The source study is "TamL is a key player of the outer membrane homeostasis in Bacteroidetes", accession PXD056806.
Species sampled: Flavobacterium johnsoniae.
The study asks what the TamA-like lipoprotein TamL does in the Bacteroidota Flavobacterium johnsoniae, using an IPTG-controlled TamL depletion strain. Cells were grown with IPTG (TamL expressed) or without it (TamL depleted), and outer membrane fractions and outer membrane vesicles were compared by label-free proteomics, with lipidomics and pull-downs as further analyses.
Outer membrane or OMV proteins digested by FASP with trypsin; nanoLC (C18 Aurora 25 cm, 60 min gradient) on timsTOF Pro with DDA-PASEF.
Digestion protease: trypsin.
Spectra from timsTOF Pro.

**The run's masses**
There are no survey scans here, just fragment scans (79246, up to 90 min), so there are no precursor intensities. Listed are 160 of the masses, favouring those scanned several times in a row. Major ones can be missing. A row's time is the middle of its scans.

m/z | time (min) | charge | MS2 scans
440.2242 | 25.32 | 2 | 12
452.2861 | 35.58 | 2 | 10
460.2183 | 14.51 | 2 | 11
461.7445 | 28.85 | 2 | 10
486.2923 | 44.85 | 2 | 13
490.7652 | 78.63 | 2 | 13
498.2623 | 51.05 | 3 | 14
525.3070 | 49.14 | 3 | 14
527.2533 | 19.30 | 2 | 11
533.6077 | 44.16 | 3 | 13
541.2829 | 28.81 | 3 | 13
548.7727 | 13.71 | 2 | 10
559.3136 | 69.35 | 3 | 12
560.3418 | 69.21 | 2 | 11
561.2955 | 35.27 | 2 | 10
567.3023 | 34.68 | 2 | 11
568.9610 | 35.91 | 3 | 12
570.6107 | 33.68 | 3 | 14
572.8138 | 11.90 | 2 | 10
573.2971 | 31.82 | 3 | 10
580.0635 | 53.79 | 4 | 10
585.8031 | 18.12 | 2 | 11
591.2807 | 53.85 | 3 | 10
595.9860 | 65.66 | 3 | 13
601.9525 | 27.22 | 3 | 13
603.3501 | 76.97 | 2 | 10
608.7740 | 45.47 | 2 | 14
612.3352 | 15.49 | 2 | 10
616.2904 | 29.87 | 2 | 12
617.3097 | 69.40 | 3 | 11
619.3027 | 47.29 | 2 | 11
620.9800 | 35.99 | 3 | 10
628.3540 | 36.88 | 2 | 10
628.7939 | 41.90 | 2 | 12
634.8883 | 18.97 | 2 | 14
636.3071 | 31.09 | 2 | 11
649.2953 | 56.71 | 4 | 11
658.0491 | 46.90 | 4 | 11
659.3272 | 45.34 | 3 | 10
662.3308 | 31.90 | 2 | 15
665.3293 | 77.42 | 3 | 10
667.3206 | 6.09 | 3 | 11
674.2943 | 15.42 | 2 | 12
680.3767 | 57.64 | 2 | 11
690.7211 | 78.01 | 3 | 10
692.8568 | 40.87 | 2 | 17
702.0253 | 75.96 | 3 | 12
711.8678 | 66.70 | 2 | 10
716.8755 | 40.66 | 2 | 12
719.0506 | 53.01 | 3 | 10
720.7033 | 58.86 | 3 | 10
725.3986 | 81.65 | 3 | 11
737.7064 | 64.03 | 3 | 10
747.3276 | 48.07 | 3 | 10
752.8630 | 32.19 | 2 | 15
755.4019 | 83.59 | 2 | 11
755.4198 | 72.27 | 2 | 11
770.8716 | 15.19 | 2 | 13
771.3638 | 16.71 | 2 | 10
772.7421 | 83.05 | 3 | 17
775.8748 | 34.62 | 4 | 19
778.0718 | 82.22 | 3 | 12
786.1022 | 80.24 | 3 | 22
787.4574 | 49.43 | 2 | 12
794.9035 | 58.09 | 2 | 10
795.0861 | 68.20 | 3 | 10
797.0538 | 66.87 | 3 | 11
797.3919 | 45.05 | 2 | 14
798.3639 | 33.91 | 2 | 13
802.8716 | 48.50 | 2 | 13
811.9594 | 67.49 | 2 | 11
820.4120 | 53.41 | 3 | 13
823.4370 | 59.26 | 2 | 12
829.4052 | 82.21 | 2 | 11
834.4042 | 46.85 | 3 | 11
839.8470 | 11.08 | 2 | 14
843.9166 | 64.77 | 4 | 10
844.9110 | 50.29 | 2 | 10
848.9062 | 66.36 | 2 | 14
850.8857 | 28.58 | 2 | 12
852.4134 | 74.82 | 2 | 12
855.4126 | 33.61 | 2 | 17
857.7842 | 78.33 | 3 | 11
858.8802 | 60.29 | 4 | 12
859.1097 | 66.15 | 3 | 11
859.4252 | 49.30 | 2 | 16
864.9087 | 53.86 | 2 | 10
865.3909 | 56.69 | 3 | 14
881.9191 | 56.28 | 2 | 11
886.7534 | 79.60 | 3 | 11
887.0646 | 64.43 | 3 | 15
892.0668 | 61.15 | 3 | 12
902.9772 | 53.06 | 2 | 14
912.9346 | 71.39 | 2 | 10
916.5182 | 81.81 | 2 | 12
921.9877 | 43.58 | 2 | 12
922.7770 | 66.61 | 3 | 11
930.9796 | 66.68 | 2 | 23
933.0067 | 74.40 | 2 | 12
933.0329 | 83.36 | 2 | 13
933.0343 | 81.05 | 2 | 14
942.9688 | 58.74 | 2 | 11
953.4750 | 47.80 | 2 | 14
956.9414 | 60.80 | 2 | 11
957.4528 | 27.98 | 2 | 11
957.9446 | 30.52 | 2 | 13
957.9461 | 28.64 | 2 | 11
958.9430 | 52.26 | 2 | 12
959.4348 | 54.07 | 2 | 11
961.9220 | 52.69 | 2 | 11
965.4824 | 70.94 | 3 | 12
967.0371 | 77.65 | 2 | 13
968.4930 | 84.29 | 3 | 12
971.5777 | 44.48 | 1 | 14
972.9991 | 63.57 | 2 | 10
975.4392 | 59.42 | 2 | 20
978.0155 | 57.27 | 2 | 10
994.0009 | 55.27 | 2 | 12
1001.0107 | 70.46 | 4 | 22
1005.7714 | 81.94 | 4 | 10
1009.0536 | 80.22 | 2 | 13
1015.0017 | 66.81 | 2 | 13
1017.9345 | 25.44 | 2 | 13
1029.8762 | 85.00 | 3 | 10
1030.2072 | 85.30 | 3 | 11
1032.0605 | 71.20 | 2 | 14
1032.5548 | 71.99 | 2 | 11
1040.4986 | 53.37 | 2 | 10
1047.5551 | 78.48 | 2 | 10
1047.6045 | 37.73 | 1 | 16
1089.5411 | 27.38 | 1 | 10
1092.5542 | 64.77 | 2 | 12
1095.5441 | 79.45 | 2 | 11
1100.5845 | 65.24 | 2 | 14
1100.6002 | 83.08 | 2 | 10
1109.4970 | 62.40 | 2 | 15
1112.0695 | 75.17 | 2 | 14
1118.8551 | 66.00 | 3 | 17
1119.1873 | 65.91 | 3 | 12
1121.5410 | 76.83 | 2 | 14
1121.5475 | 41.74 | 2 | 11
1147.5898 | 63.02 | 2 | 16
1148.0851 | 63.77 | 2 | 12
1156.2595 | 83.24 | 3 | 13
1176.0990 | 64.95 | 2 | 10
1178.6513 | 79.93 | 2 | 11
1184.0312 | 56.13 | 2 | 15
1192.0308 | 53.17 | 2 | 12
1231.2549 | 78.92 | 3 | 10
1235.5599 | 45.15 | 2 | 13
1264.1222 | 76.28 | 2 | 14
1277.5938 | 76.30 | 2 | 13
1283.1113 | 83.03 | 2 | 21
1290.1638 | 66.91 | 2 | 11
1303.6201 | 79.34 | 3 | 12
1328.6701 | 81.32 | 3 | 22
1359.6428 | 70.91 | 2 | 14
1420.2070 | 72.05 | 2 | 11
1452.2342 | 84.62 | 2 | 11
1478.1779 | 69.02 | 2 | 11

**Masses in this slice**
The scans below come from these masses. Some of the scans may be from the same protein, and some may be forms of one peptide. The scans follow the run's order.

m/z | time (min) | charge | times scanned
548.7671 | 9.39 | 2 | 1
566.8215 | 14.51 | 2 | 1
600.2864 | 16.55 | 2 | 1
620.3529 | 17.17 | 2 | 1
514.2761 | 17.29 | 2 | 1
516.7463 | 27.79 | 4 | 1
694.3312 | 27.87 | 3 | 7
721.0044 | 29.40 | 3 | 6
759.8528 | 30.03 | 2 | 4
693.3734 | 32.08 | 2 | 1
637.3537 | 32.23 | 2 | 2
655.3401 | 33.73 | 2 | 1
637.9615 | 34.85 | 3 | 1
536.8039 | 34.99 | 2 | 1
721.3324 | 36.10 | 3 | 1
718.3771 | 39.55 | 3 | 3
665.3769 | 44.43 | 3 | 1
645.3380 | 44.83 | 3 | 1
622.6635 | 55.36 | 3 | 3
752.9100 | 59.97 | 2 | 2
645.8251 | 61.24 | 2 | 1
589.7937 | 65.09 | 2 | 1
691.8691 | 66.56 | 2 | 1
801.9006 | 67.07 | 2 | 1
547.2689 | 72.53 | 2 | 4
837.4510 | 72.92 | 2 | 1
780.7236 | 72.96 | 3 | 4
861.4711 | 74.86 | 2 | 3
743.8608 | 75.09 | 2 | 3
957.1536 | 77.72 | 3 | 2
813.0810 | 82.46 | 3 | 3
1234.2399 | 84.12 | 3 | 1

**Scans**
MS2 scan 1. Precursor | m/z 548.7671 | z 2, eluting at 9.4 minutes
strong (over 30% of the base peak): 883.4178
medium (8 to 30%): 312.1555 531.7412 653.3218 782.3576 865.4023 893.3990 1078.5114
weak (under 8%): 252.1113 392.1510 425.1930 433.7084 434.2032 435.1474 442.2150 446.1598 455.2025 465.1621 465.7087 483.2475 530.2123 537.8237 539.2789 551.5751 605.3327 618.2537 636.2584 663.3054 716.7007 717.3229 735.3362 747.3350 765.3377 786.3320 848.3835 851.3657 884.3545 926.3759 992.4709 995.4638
Call: NVTENYQTK, probability 99%
Assigned peaks: 539.2789 = y4 | 653.3218 = y5 | 782.3576 = y6 | 883.4178 = y7 | 442.2150 = y7²⁺ | 765.3377 = y6-NH3 | 865.4023 = y7-H2O

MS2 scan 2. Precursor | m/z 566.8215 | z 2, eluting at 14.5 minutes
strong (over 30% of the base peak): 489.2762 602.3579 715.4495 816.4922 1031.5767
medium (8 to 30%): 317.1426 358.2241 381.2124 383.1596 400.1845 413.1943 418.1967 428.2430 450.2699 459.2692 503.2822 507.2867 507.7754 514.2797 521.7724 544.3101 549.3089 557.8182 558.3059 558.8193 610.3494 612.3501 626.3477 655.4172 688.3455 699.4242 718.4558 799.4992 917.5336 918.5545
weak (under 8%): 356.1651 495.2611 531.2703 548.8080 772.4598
Call: TNTTLLGKER, probability 99%
Assigned peaks: 489.2762 = y4 | 602.3579 = y5 | 715.4495 = y6 | 358.2241 = y6²⁺ | 816.4922 = y7 | 917.5336 = y8 | 459.2692 = y8²⁺ | 1031.5767 = y9 | 317.1426 = b3 | 418.1967 = b4 | 531.2703 = b5 | 450.2699 = y8-H2O²⁺ | 507.2867 = y9-H2O²⁺ | 507.7754 = y9-NH3²⁺ | 400.1845 = b4-H2O | 626.3477 = b6-H2O | 503.2822 = a5 | 557.8182 = precursor-H2O²⁺ | 558.3059 = precursor-NH3²⁺

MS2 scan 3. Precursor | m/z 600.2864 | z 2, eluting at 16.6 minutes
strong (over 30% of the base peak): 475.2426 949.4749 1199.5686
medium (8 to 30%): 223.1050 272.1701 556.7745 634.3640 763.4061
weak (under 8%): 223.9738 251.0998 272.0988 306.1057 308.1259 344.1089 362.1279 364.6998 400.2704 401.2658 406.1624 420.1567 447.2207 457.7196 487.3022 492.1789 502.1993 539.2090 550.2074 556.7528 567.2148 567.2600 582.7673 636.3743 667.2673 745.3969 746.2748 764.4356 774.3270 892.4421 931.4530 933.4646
Call: SYGEEFSKPR, probability 99%
Assigned peaks: 272.1701 = y2 | 400.2704 = y3 | 487.3022 = y4 | 634.3640 = y5 | 763.4061 = y6 | 892.4421 = y7 | 949.4749 = y8 | 475.2426 = y8²⁺ | 556.7745 = y9²⁺ | 251.0998 = b2 | 308.1259 = b3 | 745.3969 = y6-H2O | 931.4530 = y8-H2O | 223.1050 = a2 | 1199.5686 = precursor | 406.1624 = int. EEF

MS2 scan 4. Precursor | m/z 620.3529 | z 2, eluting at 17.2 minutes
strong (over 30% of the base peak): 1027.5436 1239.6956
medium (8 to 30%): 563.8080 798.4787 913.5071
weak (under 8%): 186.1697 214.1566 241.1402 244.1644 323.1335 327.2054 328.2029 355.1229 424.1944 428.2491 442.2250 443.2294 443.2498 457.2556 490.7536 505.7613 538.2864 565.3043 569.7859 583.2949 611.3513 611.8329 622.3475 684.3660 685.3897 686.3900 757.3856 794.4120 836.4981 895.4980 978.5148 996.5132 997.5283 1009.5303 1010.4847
Call: IVNDLEKPSPK, probability 99%
Assigned peaks: 244.1644 = y2 | 428.2491 = y4 | 685.3897 = y6 | 798.4787 = y7 | 913.5071 = y8 | 457.2556 = y8²⁺ | 1027.5436 = y9 | 563.8080 = y10²⁺ | 327.2054 = b3 | 442.2250 = b4 | 684.3660 = b6 | 895.4980 = y8-H2O | 1009.5303 = y9-H2O | 505.7613 = y9-NH3²⁺ | 538.2864 = b5-NH3 | 978.5148 = b9-H2O | 611.3513 = precursor-H2O²⁺ | 611.8329 = precursor-NH3²⁺ | 1239.6956 = precursor

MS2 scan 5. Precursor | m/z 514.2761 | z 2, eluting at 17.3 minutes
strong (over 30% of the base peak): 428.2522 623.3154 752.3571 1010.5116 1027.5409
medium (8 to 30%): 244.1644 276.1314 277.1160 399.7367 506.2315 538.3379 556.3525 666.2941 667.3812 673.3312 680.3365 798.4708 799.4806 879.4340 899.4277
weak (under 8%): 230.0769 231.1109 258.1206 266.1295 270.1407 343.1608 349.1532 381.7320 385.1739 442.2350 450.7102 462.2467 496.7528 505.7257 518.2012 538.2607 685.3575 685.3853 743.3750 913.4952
Relative to scan 4, the neutral mass is about 212.15 Da lighter. The peaks in common include that scan's y2, y4, y6, y7 and y8. Shifted by that mass: scan 4's b4 to 230.0769 (b2 here).
Call: NDLEKPSPK, probability 99%
Assigned peaks: 244.1644 = y2 | 428.2522 = y4 | 556.3525 = y5 | 685.3853 = y6 | 798.4708 = y7 | 399.7367 = y7²⁺ | 913.4952 = y8 | 230.0769 = b2 | 343.1608 = b3 | 538.3379 = y5-H2O | 667.3812 = y6-H2O | 1027.5409 = precursor

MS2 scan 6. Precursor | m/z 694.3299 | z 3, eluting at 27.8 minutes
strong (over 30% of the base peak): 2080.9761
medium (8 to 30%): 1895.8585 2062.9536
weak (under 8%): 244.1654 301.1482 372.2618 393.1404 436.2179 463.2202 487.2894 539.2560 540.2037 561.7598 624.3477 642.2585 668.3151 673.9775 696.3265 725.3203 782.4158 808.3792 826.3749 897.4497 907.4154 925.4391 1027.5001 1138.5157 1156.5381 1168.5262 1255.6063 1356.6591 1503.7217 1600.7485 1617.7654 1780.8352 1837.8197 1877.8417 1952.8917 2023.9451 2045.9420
Call: GKDYNFTVENMSAHDKPK, probability 99%
Assigned peaks: 244.1654 = y2 | 372.2618 = y3 | 487.2894 = y4 | 624.3477 = y5 | 782.4158 = y7 | 1027.5001 = y9 | 1156.5381 = y10 | 1255.6063 = y11 | 1356.6591 = y12 | 1503.7217 = y13 | 1617.7654 = y14 | 1780.8352 = y15 | 1895.8585 = y16 | 2023.9451 = y17 | 301.1482 = b3 | 725.3203 = b6 | 826.3749 = b7 | 925.4391 = b8 | 463.2202 = b8²⁺ | 1168.5262 = b10 | 1837.8197 = b16 | 1138.5157 = y10-H2O | 1600.7485 = y14-NH3 | 1877.8417 = y16-H2O | 897.4497 = a8 | 2080.9761 = precursor | 393.1404 = int. DYN

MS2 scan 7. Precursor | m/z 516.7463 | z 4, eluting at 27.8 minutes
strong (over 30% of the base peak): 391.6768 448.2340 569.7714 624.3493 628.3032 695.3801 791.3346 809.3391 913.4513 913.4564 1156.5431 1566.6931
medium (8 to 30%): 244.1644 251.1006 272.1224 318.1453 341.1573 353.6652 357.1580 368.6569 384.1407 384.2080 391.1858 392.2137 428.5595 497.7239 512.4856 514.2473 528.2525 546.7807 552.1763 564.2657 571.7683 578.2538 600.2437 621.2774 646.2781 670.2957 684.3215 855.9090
Call: no peptide assigned

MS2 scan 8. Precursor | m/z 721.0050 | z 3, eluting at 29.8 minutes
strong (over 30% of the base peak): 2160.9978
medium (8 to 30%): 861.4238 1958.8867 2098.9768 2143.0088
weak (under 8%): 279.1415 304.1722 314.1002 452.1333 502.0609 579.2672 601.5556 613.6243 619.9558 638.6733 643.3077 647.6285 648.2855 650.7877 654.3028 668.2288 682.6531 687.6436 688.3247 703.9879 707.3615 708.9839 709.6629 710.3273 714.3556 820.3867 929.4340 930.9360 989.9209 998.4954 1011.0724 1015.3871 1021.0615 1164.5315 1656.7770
Call: TTTSNEDKASQHFTYFQR, probability 90%
Assigned peaks: 714.3556 = y5 | 861.4238 = y6 | 998.4954 = y7 | 1656.7770 = y13 | 929.4340 = y15²⁺ | 619.9558 = y15³⁺ | 1958.8867 = y16 | 650.7877 = b12²⁺ | 820.3867 = y13-NH3²⁺ | 2160.9978 = precursor

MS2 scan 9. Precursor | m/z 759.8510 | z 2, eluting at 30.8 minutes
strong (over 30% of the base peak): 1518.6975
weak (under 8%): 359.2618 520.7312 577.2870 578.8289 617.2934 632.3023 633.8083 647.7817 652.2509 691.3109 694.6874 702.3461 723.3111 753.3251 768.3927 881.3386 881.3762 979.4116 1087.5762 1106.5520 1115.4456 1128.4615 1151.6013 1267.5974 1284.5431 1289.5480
Call: HDDFHVSGYGVSAK, probability 90%
Assigned peaks: 768.3927 = y8 | 1151.6013 = y11 | 633.8083 = y12²⁺ | 691.3109 = y13²⁺ | 652.2509 = b5 | 1115.4456 = b10 | 1518.6975 = precursor

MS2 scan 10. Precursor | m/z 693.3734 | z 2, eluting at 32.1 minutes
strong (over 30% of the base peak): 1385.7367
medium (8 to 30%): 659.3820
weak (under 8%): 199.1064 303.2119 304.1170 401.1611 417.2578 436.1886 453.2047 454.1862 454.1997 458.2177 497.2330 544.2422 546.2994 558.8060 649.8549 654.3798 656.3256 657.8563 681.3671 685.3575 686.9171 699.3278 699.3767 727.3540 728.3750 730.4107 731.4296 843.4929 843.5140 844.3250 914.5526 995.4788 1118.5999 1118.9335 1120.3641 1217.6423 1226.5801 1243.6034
Call: QNGKDLAELNKR, probability 90%
Assigned peaks: 303.2119 = y2 | 417.2578 = y3 | 659.3820 = y5 | 730.4107 = y6 | 843.5140 = y7 | 656.3256 = b6 | 1385.7367 = precursor

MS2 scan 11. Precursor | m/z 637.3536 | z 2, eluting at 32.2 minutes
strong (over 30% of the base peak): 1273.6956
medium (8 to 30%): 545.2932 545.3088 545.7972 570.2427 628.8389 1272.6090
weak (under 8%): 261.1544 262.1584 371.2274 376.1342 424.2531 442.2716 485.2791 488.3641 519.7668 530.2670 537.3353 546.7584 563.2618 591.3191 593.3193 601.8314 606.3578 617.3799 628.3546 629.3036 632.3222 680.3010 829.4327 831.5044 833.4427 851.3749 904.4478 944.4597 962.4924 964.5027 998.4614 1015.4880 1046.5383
Call: ALKESLEELKN, probability 99%
Assigned peaks: 261.1544 = y2 | 632.3222 = y5 | 545.2932 = y9²⁺ | 601.8314 = y10²⁺ | 944.4597 = y8-NH3 | 593.3193 = y10-NH3²⁺ | 424.2531 = b4-H2O | 628.8389 = precursor-NH3²⁺ | 1273.6956 = precursor | 545.7972 = y9²⁺ 13C

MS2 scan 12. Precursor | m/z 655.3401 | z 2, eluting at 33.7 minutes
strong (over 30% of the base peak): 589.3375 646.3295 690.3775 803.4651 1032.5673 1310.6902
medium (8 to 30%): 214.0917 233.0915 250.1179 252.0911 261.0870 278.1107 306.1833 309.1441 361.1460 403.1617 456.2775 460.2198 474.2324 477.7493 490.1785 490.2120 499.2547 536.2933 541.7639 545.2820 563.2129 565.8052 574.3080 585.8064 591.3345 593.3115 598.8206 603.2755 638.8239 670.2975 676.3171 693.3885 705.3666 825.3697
Call: NYTQLTLQNSK, probability 90%
Assigned peaks: 589.3375 = y5 | 690.3775 = y6 | 803.4651 = y7 | 1032.5673 = y9 | 278.1107 = b2 | 261.0870 = b2-NH3 | 361.1460 = b3-H2O | 603.2755 = b5-NH3 | 250.1179 = a2 | 646.3295 = precursor-H2O²⁺

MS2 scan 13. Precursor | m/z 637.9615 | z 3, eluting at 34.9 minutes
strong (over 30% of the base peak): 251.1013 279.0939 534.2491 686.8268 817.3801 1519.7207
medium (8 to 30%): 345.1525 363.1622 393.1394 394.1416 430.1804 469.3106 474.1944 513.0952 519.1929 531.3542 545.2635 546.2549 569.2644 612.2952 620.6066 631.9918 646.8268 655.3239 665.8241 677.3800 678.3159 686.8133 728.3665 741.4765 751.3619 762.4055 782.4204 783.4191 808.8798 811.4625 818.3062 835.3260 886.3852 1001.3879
Call: DYNFTVENM[Oxidation]SAHDKPK, probability 90%
Assigned peaks: 782.4204 = y7 | 686.8268 = y12²⁺ | 1519.7207 = y13 | 817.3801 = y14²⁺ | 279.0939 = b2 | 393.1394 = b3 | 677.3800 = y6-H2O | 678.3159 = y12-NH3²⁺ | 751.3619 = y13-H2O²⁺ | 808.8798 = y14-NH3²⁺ | 251.1013 = a2 | 345.1525 = int. NFT-H2O | 363.1622 = int. NFT

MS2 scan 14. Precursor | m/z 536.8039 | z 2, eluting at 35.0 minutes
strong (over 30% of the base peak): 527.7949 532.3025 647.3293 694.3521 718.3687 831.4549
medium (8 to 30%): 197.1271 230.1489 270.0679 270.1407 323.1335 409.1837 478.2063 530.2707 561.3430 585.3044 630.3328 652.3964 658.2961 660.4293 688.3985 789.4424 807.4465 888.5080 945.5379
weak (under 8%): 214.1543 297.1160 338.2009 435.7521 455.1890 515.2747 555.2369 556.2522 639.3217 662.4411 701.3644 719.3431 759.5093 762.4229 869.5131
Call: QLIADNGLTK, probability 90%
Assigned peaks: 532.3025 = y5 | 647.3293 = y6 | 718.3687 = y7 | 831.4549 = y8 | 230.1489 = y2-H2O | 515.2747 = y5-NH3 | 338.2009 = b3-NH3 | 694.3521 = b7-H2O | 807.4465 = b8-H2O | 214.1543 = a2 | 527.7949 = precursor-H2O²⁺

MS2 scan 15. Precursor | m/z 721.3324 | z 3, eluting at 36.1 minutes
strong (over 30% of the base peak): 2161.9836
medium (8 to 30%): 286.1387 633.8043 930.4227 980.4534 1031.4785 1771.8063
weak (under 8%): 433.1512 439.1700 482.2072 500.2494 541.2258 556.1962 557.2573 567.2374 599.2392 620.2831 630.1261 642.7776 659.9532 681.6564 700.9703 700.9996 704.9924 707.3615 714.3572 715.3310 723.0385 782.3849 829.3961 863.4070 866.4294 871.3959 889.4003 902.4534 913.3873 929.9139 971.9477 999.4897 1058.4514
Call: TTTSNEDKASQHFTYFQ[Deamidated]R, probability 85%
Assigned peaks: 715.3310 = y5 | 707.3615 = y11²⁺ | 829.3961 = y13²⁺ | 1771.8063 = y14 | 620.2831 = y15³⁺ | 980.4534 = y16²⁺ | 929.9139 = b16²⁺ | 971.9477 = y16-NH3²⁺ | 286.1387 = b3-H2O | 930.4227 = b9-H2O | 2161.9836 = precursor

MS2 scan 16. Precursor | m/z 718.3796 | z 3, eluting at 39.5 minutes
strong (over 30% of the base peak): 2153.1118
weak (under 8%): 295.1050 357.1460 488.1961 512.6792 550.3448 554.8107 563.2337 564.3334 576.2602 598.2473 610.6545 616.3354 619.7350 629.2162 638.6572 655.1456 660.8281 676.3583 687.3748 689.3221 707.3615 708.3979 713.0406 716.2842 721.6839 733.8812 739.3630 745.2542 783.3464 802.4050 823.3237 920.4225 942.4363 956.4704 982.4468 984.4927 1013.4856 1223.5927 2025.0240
Call: KLGAAHVVNSMDKDAAEQIR, probability 90%
Assigned peaks: 616.3354 = y5 | 687.3748 = y6 | 802.4050 = y7 | 689.3221 = y12²⁺ | 956.4704 = y18²⁺ | 2025.0240 = y19 | 554.8107 = b11²⁺ | 676.3583 = b13²⁺ | 733.8812 = b14²⁺ | 2153.1118 = precursor

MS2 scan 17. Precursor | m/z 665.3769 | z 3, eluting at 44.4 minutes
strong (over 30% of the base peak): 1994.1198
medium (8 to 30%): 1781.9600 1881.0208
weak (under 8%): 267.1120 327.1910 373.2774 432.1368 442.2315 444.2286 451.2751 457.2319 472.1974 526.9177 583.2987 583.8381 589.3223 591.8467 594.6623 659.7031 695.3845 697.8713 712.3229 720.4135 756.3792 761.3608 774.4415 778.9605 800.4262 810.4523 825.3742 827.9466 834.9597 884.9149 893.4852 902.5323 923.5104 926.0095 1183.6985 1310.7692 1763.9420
Call: IVNDLEKPSPKGDEVLLK, probability 90%
Assigned peaks: 373.2774 = y3 | 451.2751 = y8²⁺ | 591.8467 = y11²⁺ | 1310.7692 = y12 | 720.4135 = y13²⁺ | 1781.9600 = y16 | 594.6623 = y16³⁺ | 1881.0208 = y17 | 442.2315 = b4 | 1763.9420 = y16-H2O | 659.7031 = precursor-NH3³⁺ | 1994.1198 = precursor | 457.2319 = int. DEVL

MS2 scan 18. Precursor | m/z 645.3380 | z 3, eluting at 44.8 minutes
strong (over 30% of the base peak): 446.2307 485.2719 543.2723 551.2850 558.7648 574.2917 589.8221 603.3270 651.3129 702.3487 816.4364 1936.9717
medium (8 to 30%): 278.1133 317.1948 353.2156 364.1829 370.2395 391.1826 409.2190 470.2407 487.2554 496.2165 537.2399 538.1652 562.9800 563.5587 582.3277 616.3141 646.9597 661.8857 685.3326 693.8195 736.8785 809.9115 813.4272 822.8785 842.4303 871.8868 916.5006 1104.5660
Call: KSPTAPFTTSTLQQEAAR, probability 90%
Assigned peaks: 317.1948 = y3 | 446.2307 = y4 | 574.2917 = y5 | 702.3487 = y6 | 916.5006 = y8 | 1104.5660 = y10 | 485.2719 = b5 | 582.3277 = b6 | 685.3326 = y6-NH3 | 813.4272 = b8-NH3 | 551.2850 = b11-H2O²⁺ | 391.1826 = int. TTST

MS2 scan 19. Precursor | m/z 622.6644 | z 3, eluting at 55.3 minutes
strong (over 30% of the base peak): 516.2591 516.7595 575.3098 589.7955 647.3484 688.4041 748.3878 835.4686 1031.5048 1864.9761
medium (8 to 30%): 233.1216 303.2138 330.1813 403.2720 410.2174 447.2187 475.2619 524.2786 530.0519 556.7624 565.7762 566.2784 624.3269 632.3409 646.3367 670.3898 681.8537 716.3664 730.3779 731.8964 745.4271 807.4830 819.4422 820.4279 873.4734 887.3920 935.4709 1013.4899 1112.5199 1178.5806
Call: KEFVALFPDATATGDKR, probability 99%
Assigned peaks: 303.2138 = y2 | 475.2619 = y4 | 647.3484 = y6 | 748.3878 = y7 | 819.4422 = y8 | 410.2174 = y8²⁺ | 1031.5048 = y10 | 516.2591 = y10²⁺ | 1178.5806 = y11 | 589.7955 = y11²⁺ | 646.3367 = y12²⁺ | 681.8537 = y13²⁺ | 575.3098 = b5 | 688.4041 = b6 | 835.4686 = b7 | 524.2786 = b9²⁺ | 730.3779 = y7-H2O | 1013.4899 = y10-H2O | 670.3898 = b6-H2O | 716.3664 = b14-NH3²⁺

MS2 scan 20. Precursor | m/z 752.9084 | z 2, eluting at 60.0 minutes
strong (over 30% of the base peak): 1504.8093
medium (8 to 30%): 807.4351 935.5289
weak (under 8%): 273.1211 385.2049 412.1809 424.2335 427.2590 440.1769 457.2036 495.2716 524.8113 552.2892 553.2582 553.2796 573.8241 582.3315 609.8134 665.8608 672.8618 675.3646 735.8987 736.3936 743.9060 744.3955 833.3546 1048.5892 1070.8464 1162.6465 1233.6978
Call: GVDANLKAEIATFR, probability 99%
Assigned peaks: 736.3936 = y6 | 807.4351 = y7 | 935.5289 = y8 | 524.8113 = y9²⁺ | 1162.6465 = y10 | 1233.6978 = y11 | 457.2036 = b5 | 665.8608 = b13²⁺ | 440.1769 = b5-NH3 | 553.2582 = b6-NH3 | 743.9060 = precursor-H2O²⁺ | 744.3955 = precursor-NH3²⁺ | 1504.8093 = precursor | 385.2049 = int. AEIA

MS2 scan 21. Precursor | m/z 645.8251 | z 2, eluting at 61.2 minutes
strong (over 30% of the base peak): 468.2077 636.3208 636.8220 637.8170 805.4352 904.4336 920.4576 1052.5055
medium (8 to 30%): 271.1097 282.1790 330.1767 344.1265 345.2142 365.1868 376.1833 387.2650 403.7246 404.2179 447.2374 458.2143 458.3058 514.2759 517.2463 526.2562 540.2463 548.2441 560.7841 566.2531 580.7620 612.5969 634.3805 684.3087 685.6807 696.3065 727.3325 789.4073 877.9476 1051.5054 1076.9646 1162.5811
Call: QEIDPMIVSMK, probability 90%
Assigned peaks: 365.1868 = y3 | 805.4352 = y7 | 920.4576 = y8 | 1162.5811 = y10 | 468.2077 = b4-H2O | 566.2531 = b5-NH3 | 696.3065 = b6-H2O | 636.8220 = precursor-H2O²⁺ | 344.1265 = int. DPM

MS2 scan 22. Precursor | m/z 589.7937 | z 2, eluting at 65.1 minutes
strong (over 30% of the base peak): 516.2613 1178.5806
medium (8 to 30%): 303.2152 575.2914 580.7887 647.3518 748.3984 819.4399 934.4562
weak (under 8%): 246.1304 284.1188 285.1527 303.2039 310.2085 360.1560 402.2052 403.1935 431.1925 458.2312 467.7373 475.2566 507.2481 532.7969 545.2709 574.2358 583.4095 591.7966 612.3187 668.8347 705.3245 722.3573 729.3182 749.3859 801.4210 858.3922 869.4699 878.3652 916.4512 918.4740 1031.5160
Against scan 19, the neutral mass is about 687.40 Da lighter. Shared peaks include that scan's y2, y4, y6, y7, y8, y10 and y10²⁺.
Call: FPDATATGDKR, probability 99%
Assigned peaks: 303.2152 = y2 | 475.2566 = y4 | 647.3518 = y6 | 748.3984 = y7 | 819.4399 = y8 | 934.4562 = y9 | 467.7373 = y9²⁺ | 1031.5160 = y10 | 516.2613 = y10²⁺ | 360.1560 = b3 | 431.1925 = b4 | 458.2312 = y4-NH3 | 801.4210 = y8-H2O | 916.4512 = y9-H2O | 507.2481 = y10-H2O²⁺ | 580.7887 = precursor-H2O²⁺ | 1178.5806 = precursor

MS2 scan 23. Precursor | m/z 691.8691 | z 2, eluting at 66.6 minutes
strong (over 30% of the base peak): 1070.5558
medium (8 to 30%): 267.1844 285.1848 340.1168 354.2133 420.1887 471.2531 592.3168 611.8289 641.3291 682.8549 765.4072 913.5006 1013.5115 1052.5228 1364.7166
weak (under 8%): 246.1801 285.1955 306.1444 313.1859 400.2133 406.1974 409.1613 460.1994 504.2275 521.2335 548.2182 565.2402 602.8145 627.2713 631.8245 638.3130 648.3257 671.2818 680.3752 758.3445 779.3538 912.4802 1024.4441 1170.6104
Call: AAGLGTFNYELVK, probability 99%
Assigned peaks: 246.1801 = y2 | 765.4072 = y6 | 912.4802 = y7 | 1013.5115 = y8 | 1070.5558 = y9 | 592.3168 = y10²⁺ | 313.1859 = b4 | 471.2531 = b6 | 1052.5228 = y9-H2O | 611.8289 = y11-H2O²⁺ | 682.8549 = precursor-H2O²⁺ | 306.1444 = int. GTF | 406.1974 = int. YEL | 420.1887 = int. GTFN

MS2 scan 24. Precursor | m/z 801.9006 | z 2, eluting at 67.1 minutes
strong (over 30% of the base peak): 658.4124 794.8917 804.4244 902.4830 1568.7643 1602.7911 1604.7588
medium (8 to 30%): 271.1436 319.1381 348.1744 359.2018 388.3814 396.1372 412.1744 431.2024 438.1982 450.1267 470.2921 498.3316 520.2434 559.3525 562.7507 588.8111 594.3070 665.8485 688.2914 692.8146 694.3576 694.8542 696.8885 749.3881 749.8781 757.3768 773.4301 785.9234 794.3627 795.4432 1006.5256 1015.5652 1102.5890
Call: SNANNSIEDVAELVK, probability 99%
Assigned peaks: 559.3525 = y5 | 658.4124 = y6 | 773.4301 = y7 | 902.4830 = y8 | 1015.5652 = y9 | 1102.5890 = y10 | 665.8485 = y12²⁺ | 470.2921 = y4-H2O | 749.3881 = y14-H2O²⁺ | 749.8781 = y14-NH3²⁺ | 1602.7911 = precursor

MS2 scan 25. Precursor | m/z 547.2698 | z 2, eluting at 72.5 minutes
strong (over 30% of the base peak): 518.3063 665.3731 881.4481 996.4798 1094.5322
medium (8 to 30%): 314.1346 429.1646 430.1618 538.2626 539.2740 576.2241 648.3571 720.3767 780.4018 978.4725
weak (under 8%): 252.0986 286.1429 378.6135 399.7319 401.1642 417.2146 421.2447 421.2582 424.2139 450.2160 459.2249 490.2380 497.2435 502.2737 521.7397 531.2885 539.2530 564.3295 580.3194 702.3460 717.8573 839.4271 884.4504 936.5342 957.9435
Call: PDTDFPVFR, probability 99%
Assigned peaks: 421.2582 = y3 | 518.3063 = y4 | 665.3731 = y5 | 780.4018 = y6 | 881.4481 = y7 | 996.4798 = y8 | 314.1346 = b3 | 429.1646 = b4 | 576.2241 = b5 | 648.3571 = y5-NH3 | 978.4725 = y8-H2O | 490.2380 = y8-NH3²⁺ | 286.1429 = a3 | 401.1642 = a4 | 538.2626 = precursor-H2O²⁺ | 459.2249 = int. DFPV

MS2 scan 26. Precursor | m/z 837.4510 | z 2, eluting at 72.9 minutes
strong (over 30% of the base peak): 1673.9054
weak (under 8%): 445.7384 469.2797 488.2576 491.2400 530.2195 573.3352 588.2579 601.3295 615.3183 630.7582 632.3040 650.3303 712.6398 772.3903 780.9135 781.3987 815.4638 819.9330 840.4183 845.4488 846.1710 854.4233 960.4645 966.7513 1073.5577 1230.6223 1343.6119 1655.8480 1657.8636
Call: LPYNLIDGNGDTLIR, probability 90%
Assigned peaks: 845.4488 = y8 | 960.4645 = y9 | 1073.5577 = y10 | 780.9135 = y14²⁺ | 488.2576 = b4 | 601.3295 = b5 | 772.3903 = y14-NH3²⁺

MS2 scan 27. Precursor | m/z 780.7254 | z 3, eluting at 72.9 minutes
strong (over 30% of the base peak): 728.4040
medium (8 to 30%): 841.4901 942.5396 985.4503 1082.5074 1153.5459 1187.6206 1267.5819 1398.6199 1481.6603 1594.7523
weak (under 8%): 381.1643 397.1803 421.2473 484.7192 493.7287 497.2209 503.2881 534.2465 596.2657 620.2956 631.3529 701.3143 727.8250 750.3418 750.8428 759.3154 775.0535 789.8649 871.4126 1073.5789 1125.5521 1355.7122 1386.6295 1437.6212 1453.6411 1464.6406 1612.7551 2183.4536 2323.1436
Call: GWHVDYINPANMTIPQTNLR, probability 99%
Assigned peaks: 503.2881 = y4 | 631.3529 = y5 | 728.4040 = y6 | 841.4901 = y7 | 421.2473 = y7²⁺ | 942.5396 = y8 | 1073.5789 = y9 | 1187.6206 = y10 | 1355.7122 = y12 | 381.1643 = b3 | 871.4126 = b7 | 985.4503 = b8 | 1082.5074 = b9 | 1153.5459 = b10 | 1267.5819 = b11 | 1398.6199 = b12 | 750.3418 = b13²⁺ | 1612.7551 = b14 | 484.7192 = b8-NH3²⁺ | 1481.6603 = b13-H2O | 1594.7523 = b14-H2O | 1125.5521 = a10 | 775.0535 = precursor-NH3³⁺ | 397.1803 = int. NPAN | 750.8428 = b13²⁺ 13C

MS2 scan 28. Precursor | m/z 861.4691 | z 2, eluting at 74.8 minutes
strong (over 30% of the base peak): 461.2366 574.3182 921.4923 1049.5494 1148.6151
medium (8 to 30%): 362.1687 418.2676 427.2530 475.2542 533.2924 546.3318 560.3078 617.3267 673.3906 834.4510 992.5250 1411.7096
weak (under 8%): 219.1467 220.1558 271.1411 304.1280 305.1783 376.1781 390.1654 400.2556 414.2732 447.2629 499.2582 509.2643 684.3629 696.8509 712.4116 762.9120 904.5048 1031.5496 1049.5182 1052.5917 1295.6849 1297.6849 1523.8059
Call: VVIDFVGASSTIDLGTK, probability 99%
Assigned peaks: 305.1783 = y3 | 418.2676 = y4 | 533.2924 = y5 | 834.4510 = y8 | 921.4923 = y9 | 992.5250 = y10 | 1049.5494 = y11 | 1148.6151 = y12 | 1295.6849 = y13 | 1523.8059 = y15 | 427.2530 = b4 | 574.3182 = b5 | 673.3906 = b6 | 400.2556 = y4-H2O | 1031.5496 = y11-H2O | 696.8509 = y14-H2O²⁺ | 712.4116 = b7-H2O | 546.3318 = a5 | 362.1687 = int. DFV | 475.2542 = int. VIDF

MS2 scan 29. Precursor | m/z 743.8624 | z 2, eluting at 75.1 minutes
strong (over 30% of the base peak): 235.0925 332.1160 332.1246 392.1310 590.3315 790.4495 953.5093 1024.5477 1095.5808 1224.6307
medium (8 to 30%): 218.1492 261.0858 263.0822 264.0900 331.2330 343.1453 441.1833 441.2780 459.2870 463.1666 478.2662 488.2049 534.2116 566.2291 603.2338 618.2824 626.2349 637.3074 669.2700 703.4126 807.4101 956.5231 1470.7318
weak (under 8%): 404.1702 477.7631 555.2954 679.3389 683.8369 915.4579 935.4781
Call: MMEAAYSLMQLAK, probability 99%
Assigned peaks: 218.1492 = y2 | 331.2330 = y3 | 459.2870 = y4 | 590.3315 = y5 | 703.4126 = y6 | 790.4495 = y7 | 953.5093 = y8 | 1024.5477 = y9 | 1095.5808 = y10 | 1224.6307 = y11 | 392.1310 = b3 | 463.1666 = b4 | 534.2116 = b5 | 441.2780 = y4-H2O | 235.0925 = a2 | 332.1246 = int. MEA

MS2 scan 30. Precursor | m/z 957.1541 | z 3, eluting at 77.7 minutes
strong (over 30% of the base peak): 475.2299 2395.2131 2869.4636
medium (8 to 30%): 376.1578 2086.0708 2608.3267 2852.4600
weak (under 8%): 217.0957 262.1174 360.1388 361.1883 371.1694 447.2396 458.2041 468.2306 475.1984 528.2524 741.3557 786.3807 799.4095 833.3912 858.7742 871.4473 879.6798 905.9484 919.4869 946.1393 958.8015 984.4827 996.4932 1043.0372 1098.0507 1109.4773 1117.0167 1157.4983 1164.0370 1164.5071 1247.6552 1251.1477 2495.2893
Call: NFNVPDVPEYVIHNGNPISTVLDTSK, probability 60%
Assigned peaks: 2395.2131 = y22 | 1247.6552 = y23²⁺ | 2608.3267 = y24 | 262.1174 = b2 | 376.1578 = b3 | 475.2299 = b4 | 786.3807 = b7 | 458.2041 = b4-NH3 | 361.1883 = int. FNV

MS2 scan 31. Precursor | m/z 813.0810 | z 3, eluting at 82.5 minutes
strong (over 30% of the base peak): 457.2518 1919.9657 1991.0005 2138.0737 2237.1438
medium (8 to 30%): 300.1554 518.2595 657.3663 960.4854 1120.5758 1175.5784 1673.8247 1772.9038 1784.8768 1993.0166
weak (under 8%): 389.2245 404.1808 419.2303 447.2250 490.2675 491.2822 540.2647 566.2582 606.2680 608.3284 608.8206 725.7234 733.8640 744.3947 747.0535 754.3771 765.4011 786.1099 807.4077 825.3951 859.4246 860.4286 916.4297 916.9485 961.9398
Call: AEVFAFVESELKDLDSSLPNAR, probability 99%
Assigned peaks: 457.2518 = y4 | 657.3663 = y6 | 744.3947 = y7 | 859.4246 = y8 | 1673.8247 = y15 | 1772.9038 = y16 | 1919.9657 = y17 | 960.4854 = y17²⁺ | 1991.0005 = y18 | 2138.0737 = y19 | 2237.1438 = y20 | 300.1554 = b3 | 447.2250 = b4 | 518.2595 = b5 | 419.2303 = a4 | 490.2675 = a5 | 807.4077 = precursor-NH3³⁺ | 860.4286 = y8 13C

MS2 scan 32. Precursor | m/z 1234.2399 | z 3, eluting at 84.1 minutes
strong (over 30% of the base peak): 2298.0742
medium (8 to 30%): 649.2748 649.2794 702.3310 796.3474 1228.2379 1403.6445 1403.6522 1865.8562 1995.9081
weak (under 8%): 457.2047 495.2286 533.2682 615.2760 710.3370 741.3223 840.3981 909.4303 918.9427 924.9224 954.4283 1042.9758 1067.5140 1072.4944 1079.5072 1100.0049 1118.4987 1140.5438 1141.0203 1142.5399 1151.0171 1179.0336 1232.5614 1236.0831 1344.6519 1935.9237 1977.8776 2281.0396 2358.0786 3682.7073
Call: NNEVGTLC[Carbamidomethyl]TEIINSGYTFANVPYAYLFSADNDK, probability 90%
Assigned peaks: 649.2794 = y6 | 796.3474 = y7 | 909.4303 = y8 | 1072.4944 = y9 | 1403.6445 = y12 | 702.3310 = y12²⁺ | 1935.9237 = y17 | 1179.0336 = y21²⁺ | 457.2047 = b4 | 615.2760 = b6 | 1118.4987 = b10 | 1344.6519 = b12 | 2298.0742 = b21 | 710.3370 = b7-H2O | 1995.9081 = b18-H2O | 2281.0396 = b21-NH3 | 1228.2379 = precursor-H2O³⁺

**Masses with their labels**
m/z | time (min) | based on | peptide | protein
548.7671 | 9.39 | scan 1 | NVTENYQTK | Candidate esterase Carbohydrate esterase family 4 (A5FCZ8)
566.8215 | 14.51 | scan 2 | TNTTLLGKER | Outermembrane protein (A0A1M5M656)
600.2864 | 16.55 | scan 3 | SYGEEFSKPR | topA
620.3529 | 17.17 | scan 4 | IVNDLEKPSPK | alcohol dehydrogenase (A0A1M5TUD4)
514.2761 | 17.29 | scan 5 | NDLEKPSPK | alcohol dehydrogenase (A0A1M5TUD4)
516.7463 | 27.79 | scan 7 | unlabelled | -
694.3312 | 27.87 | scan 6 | GKDYNFTVENMSAHDKPK | Outermembrane protein (A0A1M5M656)
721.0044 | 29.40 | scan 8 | TTTSNEDKASQHFTYFQR | Outermembrane protein (A0A1M5M656)
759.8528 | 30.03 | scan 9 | HDDFHVSGYGVSAK | Outermembrane protein (A0A1M5M656)
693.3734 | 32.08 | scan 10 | QNGKDLAELNKR | DUF4407 domain-containing protein (A5FAC7)
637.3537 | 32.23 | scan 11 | ALKESLEELKN | Aminotransferase (A5FEC5)
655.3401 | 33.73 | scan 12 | NYTQLTLQNSK | topA
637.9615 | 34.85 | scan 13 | DYNFTVENM[Oxidation]SAHDKPK | Outermembrane protein (A0A1M5M656)
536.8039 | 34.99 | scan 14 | QLIADNGLTK | Glycosyltransferase involved in cell wall bisynthesis (A0A1M5P7C7)
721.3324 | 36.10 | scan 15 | TTTSNEDKASQHFTYFQ[Deamidated]R | Outermembrane protein (A0A1M5M656)
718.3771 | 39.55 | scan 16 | KLGAAHVVNSMDKDAAEQIR | alcohol dehydrogenase (A0A1M5TUD4)
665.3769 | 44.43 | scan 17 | IVNDLEKPSPKGDEVLLK | alcohol dehydrogenase (A0A1M5TUD4)
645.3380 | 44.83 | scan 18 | KSPTAPFTTSTLQQEAAR | topA
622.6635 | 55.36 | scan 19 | KEFVALFPDATATGDKR | RagB/SusD domain protein (A5FK32)
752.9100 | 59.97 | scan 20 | GVDANLKAEIATFR | RagB/SusD domain protein (A5FK32)
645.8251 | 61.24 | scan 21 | QEIDPMIVSMK | Candidate esterase Carbohydrate esterase family 4 (A5FCZ8)
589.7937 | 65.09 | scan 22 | FPDATATGDKR | RagB/SusD domain protein (A5FK32)
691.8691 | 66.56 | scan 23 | AAGLGTFNYELVK | Glycosyltransferase involved in cell wall bisynthesis (A0A1M5P7C7)
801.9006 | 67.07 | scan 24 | SNANNSIEDVAELVK | Peptidase family U32 (A5FJ37)
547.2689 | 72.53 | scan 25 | PDTDFPVFR | RagB/SusD domain protein (A5FK32)
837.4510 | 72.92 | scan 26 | LPYNLIDGNGDTLIR | Peptidase family U32 (A5FJ37)
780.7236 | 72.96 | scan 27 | GWHVDYINPANMTIPQTNLR | Outermembrane protein (A0A1M5M656)
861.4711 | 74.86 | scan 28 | VVIDFVGASSTIDLGTK | alcohol dehydrogenase (A0A1M5TUD4)
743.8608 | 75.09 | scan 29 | MMEAAYSLMQLAK | accD
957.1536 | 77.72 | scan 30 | NFNVPDVPEYVIHNGNPISTVLDTSK (uncertain) | Glycosyltransferase involved in cell wall bisynthesis (A0A1M5P7C7), if the peptide is right
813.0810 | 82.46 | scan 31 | AEVFAFVESELKDLDSSLPNAR | RagB/SusD domain protein (A5FK32)
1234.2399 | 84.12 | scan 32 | NNEVGTLC[Carbamidomethyl]TEIINSGYTFANVPYAYLFSADNDK | RagB/SusD domain protein (A5FK32)

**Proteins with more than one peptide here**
- Scans 1 and 21: 2 peptides of Candidate esterase Carbohydrate esterase family 4 (Fjoh_3917, A5FCZ8). These scans cover residues 115-125 and 220-228 of its 259 residues.
- Scans 2, 6, 8, 9, 13, 15 and 27: 6 peptides of Outermembrane protein (SAMN05444388_10461, A0A1M5M656). These scans cover residues 56-93, 222-245 and 274-291 of its 301 residues.
- Scans 3, 12 and 18: 3 peptides of DNA topoisomerase 1 (topA, A5FIU3). These scans cover residues 243-260, 307-316 and 487-497 of its 839 residues.
- Scans 4, 5, 16, 17 and 28: 5 peptides of alcohol dehydrogenase (SAMN05444388_11243, A0A1M5TUD4). These scans cover residues 14-31, 210-229 and 239-255 of its 341 residues.
- Scans 14 and 23: 2 peptides of Glycosyltransferase involved in cell wall bisynthesis (SAMN05444388_105262, A0A1M5P7C7). These scans cover residues 16-28 and 227-236 of its 356 residues. Scan 30 may belong here too.
- Scans 19, 20, 22, 25, 31 and 32: 6 peptides of RagB/SusD domain protein (Fjoh_1406, A5FK32). These scans cover residues 154-167, 208-229, 261-293, 348-364 and 407-415 of its 534 residues.
- Scans 24 and 26: 2 peptides of Peptidase family U32 (Fjoh_1744, A5FJ37). These scans cover residues 39-53 and 195-209 of its 622 residues.